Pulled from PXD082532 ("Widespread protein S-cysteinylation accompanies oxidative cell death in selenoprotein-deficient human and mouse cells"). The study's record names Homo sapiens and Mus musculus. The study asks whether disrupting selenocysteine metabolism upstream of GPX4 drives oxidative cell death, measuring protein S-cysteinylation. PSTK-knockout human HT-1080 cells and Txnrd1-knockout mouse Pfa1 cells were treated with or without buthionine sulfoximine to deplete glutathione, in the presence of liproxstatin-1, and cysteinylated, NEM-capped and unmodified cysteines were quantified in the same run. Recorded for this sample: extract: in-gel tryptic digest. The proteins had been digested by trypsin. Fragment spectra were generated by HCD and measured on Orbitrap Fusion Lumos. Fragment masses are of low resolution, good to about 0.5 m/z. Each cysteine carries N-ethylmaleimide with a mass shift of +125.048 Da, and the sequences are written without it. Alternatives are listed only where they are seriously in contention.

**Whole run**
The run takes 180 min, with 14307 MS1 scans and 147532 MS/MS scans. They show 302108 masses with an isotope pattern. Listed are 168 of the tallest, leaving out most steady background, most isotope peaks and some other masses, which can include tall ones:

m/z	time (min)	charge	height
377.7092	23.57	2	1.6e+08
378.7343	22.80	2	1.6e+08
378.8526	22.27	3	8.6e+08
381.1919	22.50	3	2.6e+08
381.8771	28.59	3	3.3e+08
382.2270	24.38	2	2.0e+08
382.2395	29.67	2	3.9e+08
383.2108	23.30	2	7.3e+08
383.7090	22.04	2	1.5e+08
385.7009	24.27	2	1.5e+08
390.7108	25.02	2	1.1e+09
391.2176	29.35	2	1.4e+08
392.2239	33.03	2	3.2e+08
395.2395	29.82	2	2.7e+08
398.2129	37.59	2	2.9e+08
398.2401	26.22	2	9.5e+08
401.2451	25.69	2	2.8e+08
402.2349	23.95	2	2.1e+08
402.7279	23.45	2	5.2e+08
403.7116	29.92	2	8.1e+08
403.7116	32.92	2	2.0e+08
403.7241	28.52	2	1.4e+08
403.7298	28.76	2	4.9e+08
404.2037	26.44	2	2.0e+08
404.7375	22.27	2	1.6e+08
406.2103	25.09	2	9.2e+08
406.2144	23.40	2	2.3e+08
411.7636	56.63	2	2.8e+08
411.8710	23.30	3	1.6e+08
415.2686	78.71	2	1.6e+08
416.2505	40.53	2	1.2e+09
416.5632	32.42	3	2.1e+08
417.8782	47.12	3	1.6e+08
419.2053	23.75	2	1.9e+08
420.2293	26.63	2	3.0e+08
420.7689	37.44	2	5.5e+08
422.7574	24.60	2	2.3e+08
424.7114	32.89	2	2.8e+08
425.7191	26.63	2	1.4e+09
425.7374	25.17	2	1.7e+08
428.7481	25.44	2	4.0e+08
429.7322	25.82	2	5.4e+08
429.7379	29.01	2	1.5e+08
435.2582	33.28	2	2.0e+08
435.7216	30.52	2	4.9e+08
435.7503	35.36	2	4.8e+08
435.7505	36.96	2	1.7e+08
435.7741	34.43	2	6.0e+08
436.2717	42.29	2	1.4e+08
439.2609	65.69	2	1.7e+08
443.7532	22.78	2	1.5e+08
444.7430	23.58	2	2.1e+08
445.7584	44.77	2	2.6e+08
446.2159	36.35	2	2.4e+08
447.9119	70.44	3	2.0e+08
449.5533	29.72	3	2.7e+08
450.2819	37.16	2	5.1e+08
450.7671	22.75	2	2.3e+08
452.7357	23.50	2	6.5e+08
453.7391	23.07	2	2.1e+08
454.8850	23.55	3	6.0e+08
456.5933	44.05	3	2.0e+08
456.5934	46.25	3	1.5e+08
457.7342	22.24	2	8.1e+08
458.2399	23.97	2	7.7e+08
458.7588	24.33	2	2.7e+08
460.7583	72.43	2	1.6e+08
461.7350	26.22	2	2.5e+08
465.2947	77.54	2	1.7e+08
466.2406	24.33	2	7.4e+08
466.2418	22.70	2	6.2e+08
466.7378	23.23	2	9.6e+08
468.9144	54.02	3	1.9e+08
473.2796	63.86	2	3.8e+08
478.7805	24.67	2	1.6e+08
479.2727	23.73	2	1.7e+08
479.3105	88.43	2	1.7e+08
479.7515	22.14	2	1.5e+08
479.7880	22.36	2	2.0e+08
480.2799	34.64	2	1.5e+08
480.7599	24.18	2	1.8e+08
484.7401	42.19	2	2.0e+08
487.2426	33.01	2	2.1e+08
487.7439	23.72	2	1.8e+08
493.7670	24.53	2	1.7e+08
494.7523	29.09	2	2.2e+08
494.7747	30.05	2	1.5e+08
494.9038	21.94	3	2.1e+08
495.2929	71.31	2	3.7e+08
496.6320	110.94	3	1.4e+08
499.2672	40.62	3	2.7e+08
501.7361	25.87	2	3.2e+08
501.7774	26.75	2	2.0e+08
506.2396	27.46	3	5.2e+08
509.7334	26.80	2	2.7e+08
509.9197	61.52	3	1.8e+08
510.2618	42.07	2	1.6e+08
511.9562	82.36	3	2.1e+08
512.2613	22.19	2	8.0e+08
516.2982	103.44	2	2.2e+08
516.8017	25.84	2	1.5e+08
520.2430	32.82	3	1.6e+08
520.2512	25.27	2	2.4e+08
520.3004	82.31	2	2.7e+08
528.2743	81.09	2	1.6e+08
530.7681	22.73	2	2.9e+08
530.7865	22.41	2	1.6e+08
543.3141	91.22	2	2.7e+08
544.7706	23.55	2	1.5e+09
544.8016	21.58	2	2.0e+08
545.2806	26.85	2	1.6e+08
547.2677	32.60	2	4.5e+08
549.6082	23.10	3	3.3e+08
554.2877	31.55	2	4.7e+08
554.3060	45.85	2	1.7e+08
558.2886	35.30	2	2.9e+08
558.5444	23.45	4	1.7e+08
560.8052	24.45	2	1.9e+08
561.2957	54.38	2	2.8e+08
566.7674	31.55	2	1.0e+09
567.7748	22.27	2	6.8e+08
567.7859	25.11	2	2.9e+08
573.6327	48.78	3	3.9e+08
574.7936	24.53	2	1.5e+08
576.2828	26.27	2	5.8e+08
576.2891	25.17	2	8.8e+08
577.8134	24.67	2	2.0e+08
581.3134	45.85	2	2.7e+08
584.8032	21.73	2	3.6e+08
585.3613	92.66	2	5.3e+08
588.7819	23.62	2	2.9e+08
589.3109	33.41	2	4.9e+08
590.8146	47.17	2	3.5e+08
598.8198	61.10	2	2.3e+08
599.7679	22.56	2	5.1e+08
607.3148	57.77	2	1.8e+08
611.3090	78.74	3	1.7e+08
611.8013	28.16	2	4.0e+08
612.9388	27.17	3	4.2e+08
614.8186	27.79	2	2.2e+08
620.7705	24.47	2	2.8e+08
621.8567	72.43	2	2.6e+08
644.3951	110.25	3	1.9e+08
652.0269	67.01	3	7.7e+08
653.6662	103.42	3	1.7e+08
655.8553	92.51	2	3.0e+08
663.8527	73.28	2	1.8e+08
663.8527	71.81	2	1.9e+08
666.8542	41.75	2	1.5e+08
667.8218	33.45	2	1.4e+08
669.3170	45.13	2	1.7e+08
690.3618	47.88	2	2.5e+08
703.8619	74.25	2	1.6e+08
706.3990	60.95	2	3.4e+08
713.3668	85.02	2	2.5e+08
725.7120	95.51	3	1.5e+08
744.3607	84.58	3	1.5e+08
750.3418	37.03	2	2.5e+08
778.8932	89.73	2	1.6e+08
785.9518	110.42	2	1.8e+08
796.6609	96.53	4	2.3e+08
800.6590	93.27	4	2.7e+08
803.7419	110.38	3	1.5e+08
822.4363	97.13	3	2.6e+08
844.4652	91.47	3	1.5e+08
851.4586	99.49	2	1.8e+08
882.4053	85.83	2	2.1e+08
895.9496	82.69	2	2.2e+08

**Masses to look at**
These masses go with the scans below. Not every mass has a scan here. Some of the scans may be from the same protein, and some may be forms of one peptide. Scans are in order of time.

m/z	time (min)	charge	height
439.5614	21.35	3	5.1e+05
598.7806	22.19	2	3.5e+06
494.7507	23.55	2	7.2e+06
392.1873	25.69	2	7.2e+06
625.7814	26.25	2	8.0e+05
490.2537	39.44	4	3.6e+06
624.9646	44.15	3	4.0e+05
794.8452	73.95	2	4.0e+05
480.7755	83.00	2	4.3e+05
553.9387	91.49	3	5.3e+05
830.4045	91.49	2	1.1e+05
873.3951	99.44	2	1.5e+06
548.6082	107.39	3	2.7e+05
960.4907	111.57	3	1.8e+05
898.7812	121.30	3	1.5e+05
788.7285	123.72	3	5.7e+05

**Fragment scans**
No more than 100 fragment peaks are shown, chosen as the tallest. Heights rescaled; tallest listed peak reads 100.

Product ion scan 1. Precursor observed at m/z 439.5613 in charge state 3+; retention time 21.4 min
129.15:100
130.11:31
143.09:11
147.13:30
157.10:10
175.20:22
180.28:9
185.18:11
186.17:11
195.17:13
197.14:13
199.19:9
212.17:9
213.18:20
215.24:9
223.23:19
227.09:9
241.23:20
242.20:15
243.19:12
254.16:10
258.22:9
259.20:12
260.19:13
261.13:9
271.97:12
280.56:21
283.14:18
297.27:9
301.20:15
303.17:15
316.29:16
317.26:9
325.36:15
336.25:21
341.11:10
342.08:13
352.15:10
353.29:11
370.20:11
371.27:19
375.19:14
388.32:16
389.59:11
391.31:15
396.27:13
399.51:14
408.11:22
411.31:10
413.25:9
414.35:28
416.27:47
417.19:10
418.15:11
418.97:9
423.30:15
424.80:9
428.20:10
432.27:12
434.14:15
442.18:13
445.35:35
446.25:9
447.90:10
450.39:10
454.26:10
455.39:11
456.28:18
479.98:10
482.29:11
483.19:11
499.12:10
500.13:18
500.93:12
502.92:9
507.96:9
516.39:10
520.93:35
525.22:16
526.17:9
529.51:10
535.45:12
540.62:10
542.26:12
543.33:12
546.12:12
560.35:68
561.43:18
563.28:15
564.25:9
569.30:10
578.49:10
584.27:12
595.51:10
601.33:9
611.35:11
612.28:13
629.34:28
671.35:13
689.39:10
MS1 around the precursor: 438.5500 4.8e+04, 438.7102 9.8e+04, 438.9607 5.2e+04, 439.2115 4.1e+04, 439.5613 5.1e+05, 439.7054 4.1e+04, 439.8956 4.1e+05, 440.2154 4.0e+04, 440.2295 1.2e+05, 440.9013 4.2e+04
Peak labels:
147.13	y1
260.19	y2
542.26	y5
629.34	y6
129.15	y1-H2O
388.32	y3 or b7²⁺
Best match: (+42.01)-EAKSETSGPQIK [highly likely]

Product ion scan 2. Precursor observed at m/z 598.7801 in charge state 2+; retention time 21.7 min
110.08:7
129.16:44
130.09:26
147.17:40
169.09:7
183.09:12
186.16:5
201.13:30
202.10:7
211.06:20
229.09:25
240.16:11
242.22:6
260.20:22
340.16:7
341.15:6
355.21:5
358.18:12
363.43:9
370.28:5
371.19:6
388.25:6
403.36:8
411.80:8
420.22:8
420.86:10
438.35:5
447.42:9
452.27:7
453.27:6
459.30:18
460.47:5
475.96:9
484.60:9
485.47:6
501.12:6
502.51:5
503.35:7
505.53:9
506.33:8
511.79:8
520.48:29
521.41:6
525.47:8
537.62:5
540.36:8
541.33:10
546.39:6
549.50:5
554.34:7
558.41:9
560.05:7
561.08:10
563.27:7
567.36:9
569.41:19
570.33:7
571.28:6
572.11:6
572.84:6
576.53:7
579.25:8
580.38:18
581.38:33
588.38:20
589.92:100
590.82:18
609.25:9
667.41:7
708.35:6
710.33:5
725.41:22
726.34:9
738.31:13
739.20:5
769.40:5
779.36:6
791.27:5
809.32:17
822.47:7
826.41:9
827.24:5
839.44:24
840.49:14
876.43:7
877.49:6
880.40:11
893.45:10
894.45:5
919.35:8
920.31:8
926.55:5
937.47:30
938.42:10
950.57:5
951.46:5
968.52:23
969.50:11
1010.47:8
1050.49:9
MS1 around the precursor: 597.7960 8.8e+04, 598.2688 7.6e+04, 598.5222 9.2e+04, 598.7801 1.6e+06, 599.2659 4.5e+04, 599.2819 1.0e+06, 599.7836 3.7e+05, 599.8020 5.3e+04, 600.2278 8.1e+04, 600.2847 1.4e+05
Peak labels:
147.17	y1
260.20	y2
388.25	y3
459.30	y4
588.38	y5
725.41	y6
363.43	y6²⁺
839.44	y7
420.22	y7²⁺
968.52	y8
520.48	y9²⁺
229.09	b2
358.18	b3
609.25	b5
738.31	b6
809.32	b7
937.47	b8
1050.49	b9
129.16	y1-H2O
242.22	y2-H2O
370.28	y3-H2O
708.35	y6-NH3
822.47	y7-NH3
950.57	y8-H2O
951.46	y8-NH3
211.06	b2-H2O
340.16	b3-H2O
791.27	b7-H2O
919.35	b8-H2O
920.31	b8-NH3
201.13	a2
710.33	a6
589.92	precursor-H2O²⁺
110.08	immonium H
460.47	y4 isotope
726.34	y6 isotope
739.20	b6 isotope
840.49	y7 isotope
938.42	b8 isotope
969.50	y8 isotope
Best match: (+42.01)-DAENHEAQLK [more likely than not]

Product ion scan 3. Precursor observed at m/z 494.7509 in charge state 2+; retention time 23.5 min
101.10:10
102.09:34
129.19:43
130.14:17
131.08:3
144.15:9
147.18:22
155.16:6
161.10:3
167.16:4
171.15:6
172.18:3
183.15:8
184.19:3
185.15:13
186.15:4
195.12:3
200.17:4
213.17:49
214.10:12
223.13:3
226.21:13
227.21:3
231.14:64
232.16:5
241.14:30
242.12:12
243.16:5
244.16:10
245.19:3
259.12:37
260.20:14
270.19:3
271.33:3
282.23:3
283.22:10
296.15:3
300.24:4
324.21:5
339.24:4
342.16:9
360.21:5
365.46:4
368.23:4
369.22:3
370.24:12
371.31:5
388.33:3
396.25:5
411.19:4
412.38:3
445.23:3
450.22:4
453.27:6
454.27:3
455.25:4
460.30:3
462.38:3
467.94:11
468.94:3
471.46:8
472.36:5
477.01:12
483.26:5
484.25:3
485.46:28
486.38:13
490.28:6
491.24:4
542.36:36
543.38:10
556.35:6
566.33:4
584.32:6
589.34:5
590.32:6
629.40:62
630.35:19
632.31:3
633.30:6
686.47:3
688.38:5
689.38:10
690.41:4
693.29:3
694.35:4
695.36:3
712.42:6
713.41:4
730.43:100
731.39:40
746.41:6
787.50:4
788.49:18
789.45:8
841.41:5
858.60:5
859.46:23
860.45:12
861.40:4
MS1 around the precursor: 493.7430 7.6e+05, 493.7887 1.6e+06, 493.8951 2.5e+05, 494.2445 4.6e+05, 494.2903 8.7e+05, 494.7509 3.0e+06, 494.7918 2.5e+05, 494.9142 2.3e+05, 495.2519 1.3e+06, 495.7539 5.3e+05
Compared with scan 1, the neutral mass is about 328.17 Da lighter. Recurring here: that scan's y1, y2, y5 and y6.
Peak labels:
147.18	y1
260.20	y2
388.33	y3
485.46	y4
542.36	y5
629.40	y6
730.43	y7
859.46	y8
259.12	b2
360.21	b3
129.19	y1-H2O
370.24	y3-H2O
241.14	b2-H2O
342.16	b3-H2O
102.09	a1
231.14	a2
543.38	y5 isotope
630.35	y6 isotope
731.39	y7 isotope
860.45	y8 isotope
Best match: (+42.01)-SETSGPQIK [highly likely]

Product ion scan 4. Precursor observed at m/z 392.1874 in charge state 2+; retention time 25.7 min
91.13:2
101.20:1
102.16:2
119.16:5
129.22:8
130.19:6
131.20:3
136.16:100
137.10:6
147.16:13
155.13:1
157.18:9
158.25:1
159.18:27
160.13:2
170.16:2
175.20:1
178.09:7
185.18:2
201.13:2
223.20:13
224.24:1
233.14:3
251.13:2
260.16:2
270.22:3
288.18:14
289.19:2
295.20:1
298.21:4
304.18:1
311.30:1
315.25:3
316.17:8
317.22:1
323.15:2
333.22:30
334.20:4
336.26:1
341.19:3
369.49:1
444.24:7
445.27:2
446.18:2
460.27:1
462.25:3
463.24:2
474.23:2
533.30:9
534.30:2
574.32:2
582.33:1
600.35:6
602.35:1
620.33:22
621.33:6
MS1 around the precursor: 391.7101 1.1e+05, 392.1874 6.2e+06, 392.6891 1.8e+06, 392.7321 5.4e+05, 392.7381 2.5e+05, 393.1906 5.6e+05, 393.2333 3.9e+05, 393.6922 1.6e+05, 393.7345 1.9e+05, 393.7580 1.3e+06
Peak labels: nothing assigned
Best match: unassigned

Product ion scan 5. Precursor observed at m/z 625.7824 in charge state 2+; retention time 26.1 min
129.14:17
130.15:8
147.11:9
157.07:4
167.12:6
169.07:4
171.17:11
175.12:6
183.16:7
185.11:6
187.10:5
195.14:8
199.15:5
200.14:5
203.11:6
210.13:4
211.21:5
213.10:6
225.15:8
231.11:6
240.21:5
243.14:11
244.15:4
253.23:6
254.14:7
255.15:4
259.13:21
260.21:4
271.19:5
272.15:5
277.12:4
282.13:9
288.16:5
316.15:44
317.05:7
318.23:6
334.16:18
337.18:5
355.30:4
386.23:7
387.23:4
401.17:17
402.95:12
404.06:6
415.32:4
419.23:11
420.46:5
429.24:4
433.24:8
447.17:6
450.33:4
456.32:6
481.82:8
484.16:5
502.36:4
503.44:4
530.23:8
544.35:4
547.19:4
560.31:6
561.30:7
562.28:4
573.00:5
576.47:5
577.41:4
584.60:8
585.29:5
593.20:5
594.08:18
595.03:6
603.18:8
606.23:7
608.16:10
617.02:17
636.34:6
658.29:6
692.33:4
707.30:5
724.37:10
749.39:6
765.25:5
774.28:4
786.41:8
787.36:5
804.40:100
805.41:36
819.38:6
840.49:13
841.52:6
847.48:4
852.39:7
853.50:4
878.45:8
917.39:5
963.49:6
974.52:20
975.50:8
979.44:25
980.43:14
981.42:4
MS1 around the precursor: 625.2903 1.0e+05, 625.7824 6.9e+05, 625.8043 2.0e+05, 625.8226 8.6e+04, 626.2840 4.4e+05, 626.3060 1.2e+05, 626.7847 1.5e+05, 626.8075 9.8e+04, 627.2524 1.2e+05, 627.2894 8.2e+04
Peak labels:
147.11	y1
606.23	y5
707.30	y6
804.40	y7
402.95	y7²⁺
974.52	y9
277.12	b2
334.16	b3
447.17	b4
544.35	b5
847.48	b8
129.14	y1-H2O
386.23	y3-H2O
786.41	y7-H2O
259.13	b2-H2O
316.15	b3-H2O
429.24	b4-H2O
419.23	a4
617.02	precursor-H2O²⁺
805.41	y7 isotope
975.50	y9 isotope
Best match: (+42.01)-SM(+15.99)GLPTSDEQK [highly likely]

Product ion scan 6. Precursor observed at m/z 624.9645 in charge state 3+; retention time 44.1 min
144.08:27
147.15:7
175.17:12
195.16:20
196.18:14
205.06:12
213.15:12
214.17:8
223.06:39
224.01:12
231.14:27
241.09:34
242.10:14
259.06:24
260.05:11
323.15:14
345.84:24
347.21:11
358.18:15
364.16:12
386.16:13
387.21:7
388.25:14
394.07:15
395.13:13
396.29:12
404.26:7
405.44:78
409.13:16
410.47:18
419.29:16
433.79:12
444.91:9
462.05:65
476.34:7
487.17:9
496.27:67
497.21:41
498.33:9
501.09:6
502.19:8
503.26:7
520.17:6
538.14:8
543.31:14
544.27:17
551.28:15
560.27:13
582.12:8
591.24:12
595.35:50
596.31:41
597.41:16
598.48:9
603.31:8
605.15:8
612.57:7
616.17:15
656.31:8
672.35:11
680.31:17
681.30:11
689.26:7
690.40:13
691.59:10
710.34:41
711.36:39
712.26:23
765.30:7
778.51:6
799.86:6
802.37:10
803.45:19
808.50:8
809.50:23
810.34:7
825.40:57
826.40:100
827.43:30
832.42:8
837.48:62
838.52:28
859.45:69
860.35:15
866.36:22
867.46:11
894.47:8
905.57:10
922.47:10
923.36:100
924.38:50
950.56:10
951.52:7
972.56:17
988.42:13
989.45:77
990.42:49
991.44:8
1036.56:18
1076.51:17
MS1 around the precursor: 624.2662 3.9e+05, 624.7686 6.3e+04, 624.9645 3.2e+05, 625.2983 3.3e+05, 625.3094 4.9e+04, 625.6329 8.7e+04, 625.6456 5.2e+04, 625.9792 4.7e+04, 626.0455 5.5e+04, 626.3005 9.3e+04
Peak labels:
147.15	y1
347.21	y3
551.28	y5
680.31	y6
405.44	y7²⁺
866.36	y8
433.79	y8²⁺
923.36	y9
462.05	y9²⁺
1036.56	y10
543.31	b4
345.84	b5²⁺
837.48	b6
419.29	b6²⁺
950.56	b7
672.35	b5-H2O
690.40	b5 or b12²⁺
809.50	y7 or a6
838.52	b6 isotope
867.46	y8 isotope
924.38	y9 isotope
951.52	b7 isotope
Best match: (+42.01)-RKTDFFIGGEEGM(+15.99)AEK [more likely than not] / RK(+42.01)TDFFIGGEEGM(+15.99)AEK [less likely]
The doubt is over which residue is modified.

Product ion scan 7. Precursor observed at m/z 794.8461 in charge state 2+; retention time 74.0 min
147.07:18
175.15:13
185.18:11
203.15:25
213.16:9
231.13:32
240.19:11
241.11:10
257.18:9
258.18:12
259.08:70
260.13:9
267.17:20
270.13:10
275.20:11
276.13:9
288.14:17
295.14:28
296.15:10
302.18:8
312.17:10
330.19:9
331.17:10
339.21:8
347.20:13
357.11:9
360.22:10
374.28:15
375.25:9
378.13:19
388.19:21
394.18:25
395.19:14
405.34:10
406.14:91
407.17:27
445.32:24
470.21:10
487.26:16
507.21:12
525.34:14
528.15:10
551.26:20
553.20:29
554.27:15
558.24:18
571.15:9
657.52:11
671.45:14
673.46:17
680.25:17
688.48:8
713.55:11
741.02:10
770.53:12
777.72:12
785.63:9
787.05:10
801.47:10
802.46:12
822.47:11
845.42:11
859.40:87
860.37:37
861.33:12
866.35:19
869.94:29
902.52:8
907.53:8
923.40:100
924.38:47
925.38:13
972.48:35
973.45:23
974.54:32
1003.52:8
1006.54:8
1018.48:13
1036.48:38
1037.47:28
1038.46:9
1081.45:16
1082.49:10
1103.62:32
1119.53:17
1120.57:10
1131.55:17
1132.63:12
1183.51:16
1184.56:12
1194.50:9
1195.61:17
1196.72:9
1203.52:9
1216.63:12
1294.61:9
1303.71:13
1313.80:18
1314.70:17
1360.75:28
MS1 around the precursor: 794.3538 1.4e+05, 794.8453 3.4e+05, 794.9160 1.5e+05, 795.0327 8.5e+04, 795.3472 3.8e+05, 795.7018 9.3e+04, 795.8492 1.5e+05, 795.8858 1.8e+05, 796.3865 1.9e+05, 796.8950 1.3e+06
Peak labels:
147.07	y1
276.13	y2
347.20	y3
551.26	y5
680.25	y6
405.34	y7²⁺
866.35	y8
923.40	y9
1036.48	y10
1183.51	y11
259.08	b2
406.14	b3
553.20	b4
258.18	y2-H2O
330.19	y3-NH3
1018.48	y10-H2O
388.19	b3-H2O
231.13	a2
378.13	a3
407.17	b3 isotope
924.38	y9 isotope
1037.47	y10 isotope
1184.56	y11 isotope
Best match: (+42.01)-TDFFIGGEEGM(+15.99)AEK [highly likely]

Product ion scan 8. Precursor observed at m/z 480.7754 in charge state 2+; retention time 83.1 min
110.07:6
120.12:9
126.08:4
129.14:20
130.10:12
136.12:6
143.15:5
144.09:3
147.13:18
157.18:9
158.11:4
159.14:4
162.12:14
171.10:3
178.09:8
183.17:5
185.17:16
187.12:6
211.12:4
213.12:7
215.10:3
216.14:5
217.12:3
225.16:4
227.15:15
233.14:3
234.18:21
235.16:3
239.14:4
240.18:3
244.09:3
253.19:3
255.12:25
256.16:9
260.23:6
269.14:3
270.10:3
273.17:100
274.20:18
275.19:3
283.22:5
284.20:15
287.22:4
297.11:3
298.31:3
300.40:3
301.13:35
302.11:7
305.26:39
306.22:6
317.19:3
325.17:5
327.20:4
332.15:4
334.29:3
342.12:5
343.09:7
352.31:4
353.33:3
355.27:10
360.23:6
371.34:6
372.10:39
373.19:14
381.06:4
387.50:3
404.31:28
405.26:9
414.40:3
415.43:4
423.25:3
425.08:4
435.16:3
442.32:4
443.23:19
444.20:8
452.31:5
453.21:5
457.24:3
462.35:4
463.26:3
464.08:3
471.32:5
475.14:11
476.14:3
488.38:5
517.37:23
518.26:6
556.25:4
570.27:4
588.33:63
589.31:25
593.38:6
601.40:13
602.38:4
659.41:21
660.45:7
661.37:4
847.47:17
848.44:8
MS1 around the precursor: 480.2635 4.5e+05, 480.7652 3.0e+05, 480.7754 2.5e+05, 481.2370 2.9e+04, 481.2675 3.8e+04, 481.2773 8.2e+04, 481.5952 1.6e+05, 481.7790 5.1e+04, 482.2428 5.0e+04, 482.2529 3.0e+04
Peak labels:
147.13	y1
260.23	y2
273.17	b2
404.31	b3
475.14	b4
588.33	b5
129.14	y1-H2O
355.27	y3-H2O
255.12	b2-H2O
457.24	b4-H2O
570.27	b5-H2O
405.26	b3 isotope
476.14	b4 isotope
589.31	b5 isotope
Best match: (+42.01)-ETMALILK [highly likely]

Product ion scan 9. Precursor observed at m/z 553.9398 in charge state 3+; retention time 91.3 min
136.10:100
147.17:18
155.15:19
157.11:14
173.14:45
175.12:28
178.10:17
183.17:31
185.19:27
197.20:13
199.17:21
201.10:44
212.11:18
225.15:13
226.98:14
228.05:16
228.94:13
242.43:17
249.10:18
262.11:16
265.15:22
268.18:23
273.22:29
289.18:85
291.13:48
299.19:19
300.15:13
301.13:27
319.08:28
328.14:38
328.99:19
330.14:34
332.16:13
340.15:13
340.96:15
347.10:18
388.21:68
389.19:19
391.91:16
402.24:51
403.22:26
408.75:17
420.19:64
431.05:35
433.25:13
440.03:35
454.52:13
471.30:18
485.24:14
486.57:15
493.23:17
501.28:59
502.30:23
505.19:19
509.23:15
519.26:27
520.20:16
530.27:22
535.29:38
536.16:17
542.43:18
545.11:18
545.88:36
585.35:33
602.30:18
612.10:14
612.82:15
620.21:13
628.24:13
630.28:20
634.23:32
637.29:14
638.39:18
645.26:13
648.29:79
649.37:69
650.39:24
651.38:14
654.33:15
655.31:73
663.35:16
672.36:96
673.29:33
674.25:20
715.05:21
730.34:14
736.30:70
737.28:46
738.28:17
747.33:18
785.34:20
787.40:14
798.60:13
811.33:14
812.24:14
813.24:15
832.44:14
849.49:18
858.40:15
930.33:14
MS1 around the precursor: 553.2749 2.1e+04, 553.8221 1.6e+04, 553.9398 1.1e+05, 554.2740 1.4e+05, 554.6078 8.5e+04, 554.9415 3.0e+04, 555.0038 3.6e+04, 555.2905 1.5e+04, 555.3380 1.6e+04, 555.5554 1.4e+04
Peak labels:
175.12	y1
289.18	y3
388.21	y4
535.29	y5
736.30	y7
849.49	y8
319.08	b2
420.19	b3
519.26	b4
648.29	b5
811.33	b6
715.05	b12²⁺
157.11	y1-H2O
301.13	b2-H2O
501.28	b4-H2O
630.28	b5-H2O
291.13	a2
136.10	immonium Y
389.19	y4 isotope
502.30	b4-H2O isotope
536.16	y5 isotope
Best match: (+42.01)-LYTVEYLSNM(+15.99)VGGR [highly likely]

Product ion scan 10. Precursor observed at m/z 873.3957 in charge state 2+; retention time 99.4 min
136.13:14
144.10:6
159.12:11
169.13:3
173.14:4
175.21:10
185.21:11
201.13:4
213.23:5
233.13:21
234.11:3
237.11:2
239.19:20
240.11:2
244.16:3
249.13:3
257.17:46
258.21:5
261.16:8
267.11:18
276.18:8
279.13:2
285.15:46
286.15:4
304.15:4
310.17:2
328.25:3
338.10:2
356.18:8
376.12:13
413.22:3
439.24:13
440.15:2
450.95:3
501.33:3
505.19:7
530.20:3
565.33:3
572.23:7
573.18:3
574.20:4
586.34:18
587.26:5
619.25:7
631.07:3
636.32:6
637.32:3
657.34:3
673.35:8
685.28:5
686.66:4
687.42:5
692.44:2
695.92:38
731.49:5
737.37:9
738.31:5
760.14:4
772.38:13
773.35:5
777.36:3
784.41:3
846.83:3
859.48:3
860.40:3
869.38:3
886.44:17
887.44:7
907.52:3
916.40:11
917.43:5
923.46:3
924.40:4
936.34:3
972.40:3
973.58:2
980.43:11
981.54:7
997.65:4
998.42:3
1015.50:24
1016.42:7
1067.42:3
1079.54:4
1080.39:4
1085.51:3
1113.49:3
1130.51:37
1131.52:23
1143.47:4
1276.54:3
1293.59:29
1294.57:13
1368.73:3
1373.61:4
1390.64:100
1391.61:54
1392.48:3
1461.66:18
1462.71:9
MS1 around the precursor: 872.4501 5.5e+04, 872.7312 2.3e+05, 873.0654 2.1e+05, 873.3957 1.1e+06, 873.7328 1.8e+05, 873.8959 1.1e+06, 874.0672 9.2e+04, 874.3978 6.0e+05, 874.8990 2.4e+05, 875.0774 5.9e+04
Peak labels:
175.21	y1
276.18	y2
439.24	y3
586.34	y4
772.38	y5
886.44	y6
1015.50	y7
1130.51	y8
1293.59	y9
1390.64	y10
695.92	y10²⁺
1461.66	y11
285.15	b2
356.18	b3
860.40	b7
869.38	y6-NH3
1113.49	y8-NH3
1276.54	y9-NH3
1373.61	y10-NH3
267.11	b2-H2O
338.10	b3-H2O
1143.47	b9-NH3
144.10	a1
257.17	a2
328.25	a3
136.13	immonium Y
159.12	immonium W
440.15	y3 isotope
587.26	y4 isotope
773.35	y5 isotope
887.44	y6 isotope
1016.42	y7 isotope
1131.52	y8 isotope
1294.57	y9 isotope
1391.61	y10 isotope
1462.71	y11 isotope
Best match: (+42.01)-ELAPYDENWFYTR [more likely than not]

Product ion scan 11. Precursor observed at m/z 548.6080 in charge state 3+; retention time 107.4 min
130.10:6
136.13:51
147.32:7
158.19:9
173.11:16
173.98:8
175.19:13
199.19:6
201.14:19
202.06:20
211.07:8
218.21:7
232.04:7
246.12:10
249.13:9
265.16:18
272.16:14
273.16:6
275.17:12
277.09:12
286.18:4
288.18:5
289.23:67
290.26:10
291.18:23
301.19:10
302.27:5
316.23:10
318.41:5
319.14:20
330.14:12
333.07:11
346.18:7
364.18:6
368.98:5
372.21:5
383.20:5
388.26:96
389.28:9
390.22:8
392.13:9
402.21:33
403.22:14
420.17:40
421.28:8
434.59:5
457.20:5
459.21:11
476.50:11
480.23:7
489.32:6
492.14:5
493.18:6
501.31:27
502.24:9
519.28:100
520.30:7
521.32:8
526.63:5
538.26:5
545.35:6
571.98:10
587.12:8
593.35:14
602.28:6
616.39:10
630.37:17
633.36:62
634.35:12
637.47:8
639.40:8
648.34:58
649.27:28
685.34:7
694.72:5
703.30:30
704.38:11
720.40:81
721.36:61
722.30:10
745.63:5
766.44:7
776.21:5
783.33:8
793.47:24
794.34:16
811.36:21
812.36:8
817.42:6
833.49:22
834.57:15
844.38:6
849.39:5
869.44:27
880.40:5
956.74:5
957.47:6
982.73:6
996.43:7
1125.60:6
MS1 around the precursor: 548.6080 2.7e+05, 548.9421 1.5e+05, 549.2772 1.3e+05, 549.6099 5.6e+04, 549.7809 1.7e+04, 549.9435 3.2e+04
Compared with scan 9, the neutral mass is about 16.00 Da lighter. Recurring here: that scan's b2, b3, b5, b6, y1, y3 and y4. Moved by the same mass: that scan's y7 to 720.40, y8 to 833.49.
Peak labels:
175.19	y1
289.23	y3
388.26	y4
633.36	y6
720.40	y7
833.49	y8
996.43	y9
319.14	b2
420.17	b3
648.34	b5
811.36	b6
272.16	y3-NH3
703.30	y7-NH3
301.19	b2-H2O
402.21	b3-H2O
630.37	b5-H2O
793.47	b6-H2O
291.18	a2
501.31	b4-H2O or y5-H2O
519.28	y5 or b4
136.13	immonium Y
389.28	y4 isotope
421.28	b3 isotope
634.35	y6 isotope
649.27	b5 isotope
704.38	y7-NH3 isotope
794.34	b6-H2O isotope
812.36	b6 isotope
834.57	y8 isotope
Best match: (+42.01)-LYTVEYLSNMVGGR [more likely than not]

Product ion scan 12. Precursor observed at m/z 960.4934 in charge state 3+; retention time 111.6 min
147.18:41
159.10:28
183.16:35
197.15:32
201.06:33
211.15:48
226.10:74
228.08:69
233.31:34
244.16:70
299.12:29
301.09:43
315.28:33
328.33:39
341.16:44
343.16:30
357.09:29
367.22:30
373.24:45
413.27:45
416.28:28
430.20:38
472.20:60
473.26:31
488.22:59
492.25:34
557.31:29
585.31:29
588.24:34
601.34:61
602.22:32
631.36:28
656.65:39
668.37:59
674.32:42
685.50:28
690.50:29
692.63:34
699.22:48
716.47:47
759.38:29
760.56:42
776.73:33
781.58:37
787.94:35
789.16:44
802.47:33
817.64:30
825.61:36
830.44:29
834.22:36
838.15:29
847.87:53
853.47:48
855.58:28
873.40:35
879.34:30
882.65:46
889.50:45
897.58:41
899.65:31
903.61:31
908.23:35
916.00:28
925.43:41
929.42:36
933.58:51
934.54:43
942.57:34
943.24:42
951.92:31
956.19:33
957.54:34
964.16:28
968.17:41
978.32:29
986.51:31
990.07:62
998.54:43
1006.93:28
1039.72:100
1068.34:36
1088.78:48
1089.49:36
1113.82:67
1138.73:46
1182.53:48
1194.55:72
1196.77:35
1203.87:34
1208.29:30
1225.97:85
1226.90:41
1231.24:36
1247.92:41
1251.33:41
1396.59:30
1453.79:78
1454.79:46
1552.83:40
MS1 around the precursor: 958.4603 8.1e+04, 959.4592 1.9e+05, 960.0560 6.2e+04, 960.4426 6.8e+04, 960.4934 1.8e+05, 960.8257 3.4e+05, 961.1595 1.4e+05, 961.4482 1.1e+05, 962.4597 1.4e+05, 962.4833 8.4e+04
Peak labels:
147.18	y1
488.22	y3
601.34	y4
716.47	y5
942.57	y7
1194.55	y9
1396.59	y11
1453.79	y12
1552.83	y13
933.58	y16²⁺
990.07	y17²⁺
1039.72	y18²⁺
1225.97	y21²⁺
228.08	b2
430.20	b4
1196.77	b22²⁺
1454.79	y12 isotope
Best match: LNSDPQFVLAQNVGTTHDLLDICLK [almost certain]

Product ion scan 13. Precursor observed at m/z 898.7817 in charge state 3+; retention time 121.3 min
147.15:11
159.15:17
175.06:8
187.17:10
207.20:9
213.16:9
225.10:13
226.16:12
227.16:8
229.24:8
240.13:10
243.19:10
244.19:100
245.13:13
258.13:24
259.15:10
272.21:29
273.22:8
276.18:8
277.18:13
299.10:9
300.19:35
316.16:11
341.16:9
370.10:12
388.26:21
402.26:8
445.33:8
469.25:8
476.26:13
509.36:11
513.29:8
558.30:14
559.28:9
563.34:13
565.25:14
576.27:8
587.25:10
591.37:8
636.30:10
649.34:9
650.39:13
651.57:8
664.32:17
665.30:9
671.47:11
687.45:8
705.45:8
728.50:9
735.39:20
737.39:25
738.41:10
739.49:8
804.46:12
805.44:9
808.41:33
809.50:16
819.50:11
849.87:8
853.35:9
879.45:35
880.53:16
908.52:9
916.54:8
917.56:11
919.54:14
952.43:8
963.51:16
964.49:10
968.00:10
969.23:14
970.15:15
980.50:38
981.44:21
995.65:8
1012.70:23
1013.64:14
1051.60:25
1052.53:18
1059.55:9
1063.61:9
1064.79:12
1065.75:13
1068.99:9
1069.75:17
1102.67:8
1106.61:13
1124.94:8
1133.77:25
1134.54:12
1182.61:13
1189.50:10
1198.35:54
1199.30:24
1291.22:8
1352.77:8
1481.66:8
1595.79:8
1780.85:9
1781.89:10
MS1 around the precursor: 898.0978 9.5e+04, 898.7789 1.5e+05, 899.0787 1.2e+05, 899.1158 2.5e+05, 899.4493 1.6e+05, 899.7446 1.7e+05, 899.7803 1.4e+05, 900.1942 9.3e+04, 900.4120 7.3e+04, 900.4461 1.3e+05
Peak labels:
147.15	y1
244.19	y2
563.34	y5
1595.79	y14
919.54	y16²⁺
969.23	y17²⁺
1012.70	y18²⁺
1068.99	y19²⁺
1133.77	y20²⁺
1291.22	y22²⁺
300.19	b2
558.30	b4
341.16	y3-H2O
952.43	b8-H2O
664.32	b11-H2O²⁺
1198.35	y21²⁺ or b10
159.15	immonium W
Best match: IWEELSVLEVFEGREDSIFGDPK [almost certain]

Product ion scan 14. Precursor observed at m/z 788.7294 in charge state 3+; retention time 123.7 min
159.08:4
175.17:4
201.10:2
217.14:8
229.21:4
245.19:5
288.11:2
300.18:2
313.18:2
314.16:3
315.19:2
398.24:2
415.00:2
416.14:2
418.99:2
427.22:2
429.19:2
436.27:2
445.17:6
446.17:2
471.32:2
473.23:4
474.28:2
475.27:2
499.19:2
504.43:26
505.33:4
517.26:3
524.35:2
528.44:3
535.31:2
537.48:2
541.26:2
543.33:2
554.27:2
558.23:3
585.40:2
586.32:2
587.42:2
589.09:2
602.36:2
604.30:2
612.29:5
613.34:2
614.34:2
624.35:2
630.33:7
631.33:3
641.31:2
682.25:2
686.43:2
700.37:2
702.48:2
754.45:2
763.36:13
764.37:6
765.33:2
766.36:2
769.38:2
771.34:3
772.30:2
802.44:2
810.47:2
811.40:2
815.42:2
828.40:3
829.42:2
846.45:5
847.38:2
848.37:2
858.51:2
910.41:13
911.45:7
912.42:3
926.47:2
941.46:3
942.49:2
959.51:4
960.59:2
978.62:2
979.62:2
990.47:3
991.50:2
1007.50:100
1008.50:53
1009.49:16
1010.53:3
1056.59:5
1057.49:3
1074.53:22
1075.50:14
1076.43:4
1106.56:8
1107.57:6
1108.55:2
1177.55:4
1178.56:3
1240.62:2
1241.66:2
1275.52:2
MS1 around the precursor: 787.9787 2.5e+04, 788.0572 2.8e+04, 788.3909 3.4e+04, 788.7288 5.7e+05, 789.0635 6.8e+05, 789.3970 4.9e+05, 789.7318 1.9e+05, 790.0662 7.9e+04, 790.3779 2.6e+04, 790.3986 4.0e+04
Peak labels:
175.17	y1
436.27	y3
535.31	y4
763.36	y5
910.41	y6
1007.50	y7
504.43	y7²⁺
1106.56	y8
1177.55	y9
630.33	b5
846.45	b7
959.51	b8
1074.53	b9
990.47	y7-NH3
398.24	b3-H2O
612.29	b5-H2O
700.37	b6-NH3
828.40	b7-H2O
941.46	b8-H2O
602.36	a5
631.33	b5 isotope
764.37	y5 isotope
847.38	b7 isotope
911.45	y6 isotope
942.49	b8-H2O isotope
960.59	b8 isotope
991.50	y7-NH3 isotope
1008.50	y7 isotope
1075.50	b9 isotope
1107.57	y8 isotope
1178.56	y9 isotope
Best match: WTQTLSELDLAVPFCVNFR [almost certain]

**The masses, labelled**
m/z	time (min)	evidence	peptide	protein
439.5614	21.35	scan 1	(+42.01)-EAKSETSGPQIK	NUDC
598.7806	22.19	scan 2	(+42.01)-DAENHEAQLK (uncertain)	NUDC, if the peptide is right
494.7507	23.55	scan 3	(+42.01)-SETSGPQIK	NUDC
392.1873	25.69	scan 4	not assigned	-
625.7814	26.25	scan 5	(+42.01)-SM(+15.99)GLPTSDEQK	NUDC
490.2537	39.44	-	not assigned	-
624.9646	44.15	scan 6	(+42.01)-RKTDFFIGGEEGM(+15.99)AEK (uncertain)	NUDC, if the peptide is right
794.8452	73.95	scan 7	(+42.01)-TDFFIGGEEGM(+15.99)AEK	NUDC
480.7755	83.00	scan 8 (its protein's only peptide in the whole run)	(+42.01)-ETMALILK	RPS6KA2 (rests on one peptide)
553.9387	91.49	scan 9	(+42.01)-LYTVEYLSNM(+15.99)VGGR	BLMH
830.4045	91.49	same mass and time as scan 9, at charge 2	(+42.01)-LYTVEYLSNM(+15.99)VGGR	BLMH
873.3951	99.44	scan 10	(+42.01)-ELAPYDENWFYTR (uncertain)	RPS19, if the peptide is right
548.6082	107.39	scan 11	(+42.01)-LYTVEYLSNMVGGR (uncertain)	BLMH, if the peptide is right
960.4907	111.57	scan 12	LNSDPQFVLAQNVGTTHDLLDICLK	BLMH
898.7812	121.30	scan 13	IWEELSVLEVFEGREDSIFGDPK	MAGEA6
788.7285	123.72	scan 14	WTQTLSELDLAVPFCVNFR	NUDC

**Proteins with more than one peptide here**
- Scans 1, 3, 5, 7 and 14: 5 peptides of Nuclear migration protein nudC (NUDC, Q9Y266, Homo sapiens). These scans cover residues 40-53, 94-105, 174-192 and 298-308 of its 331 residues. Scans 2 and 6 may belong here too.
- Scans 9 and 12: 2 peptides of Bleomycin hydrolase (BLMH, Q13867, Homo sapiens). These scans cover residues 18-42 and 283-296 of its 455 residues. Scan 11 may belong here too.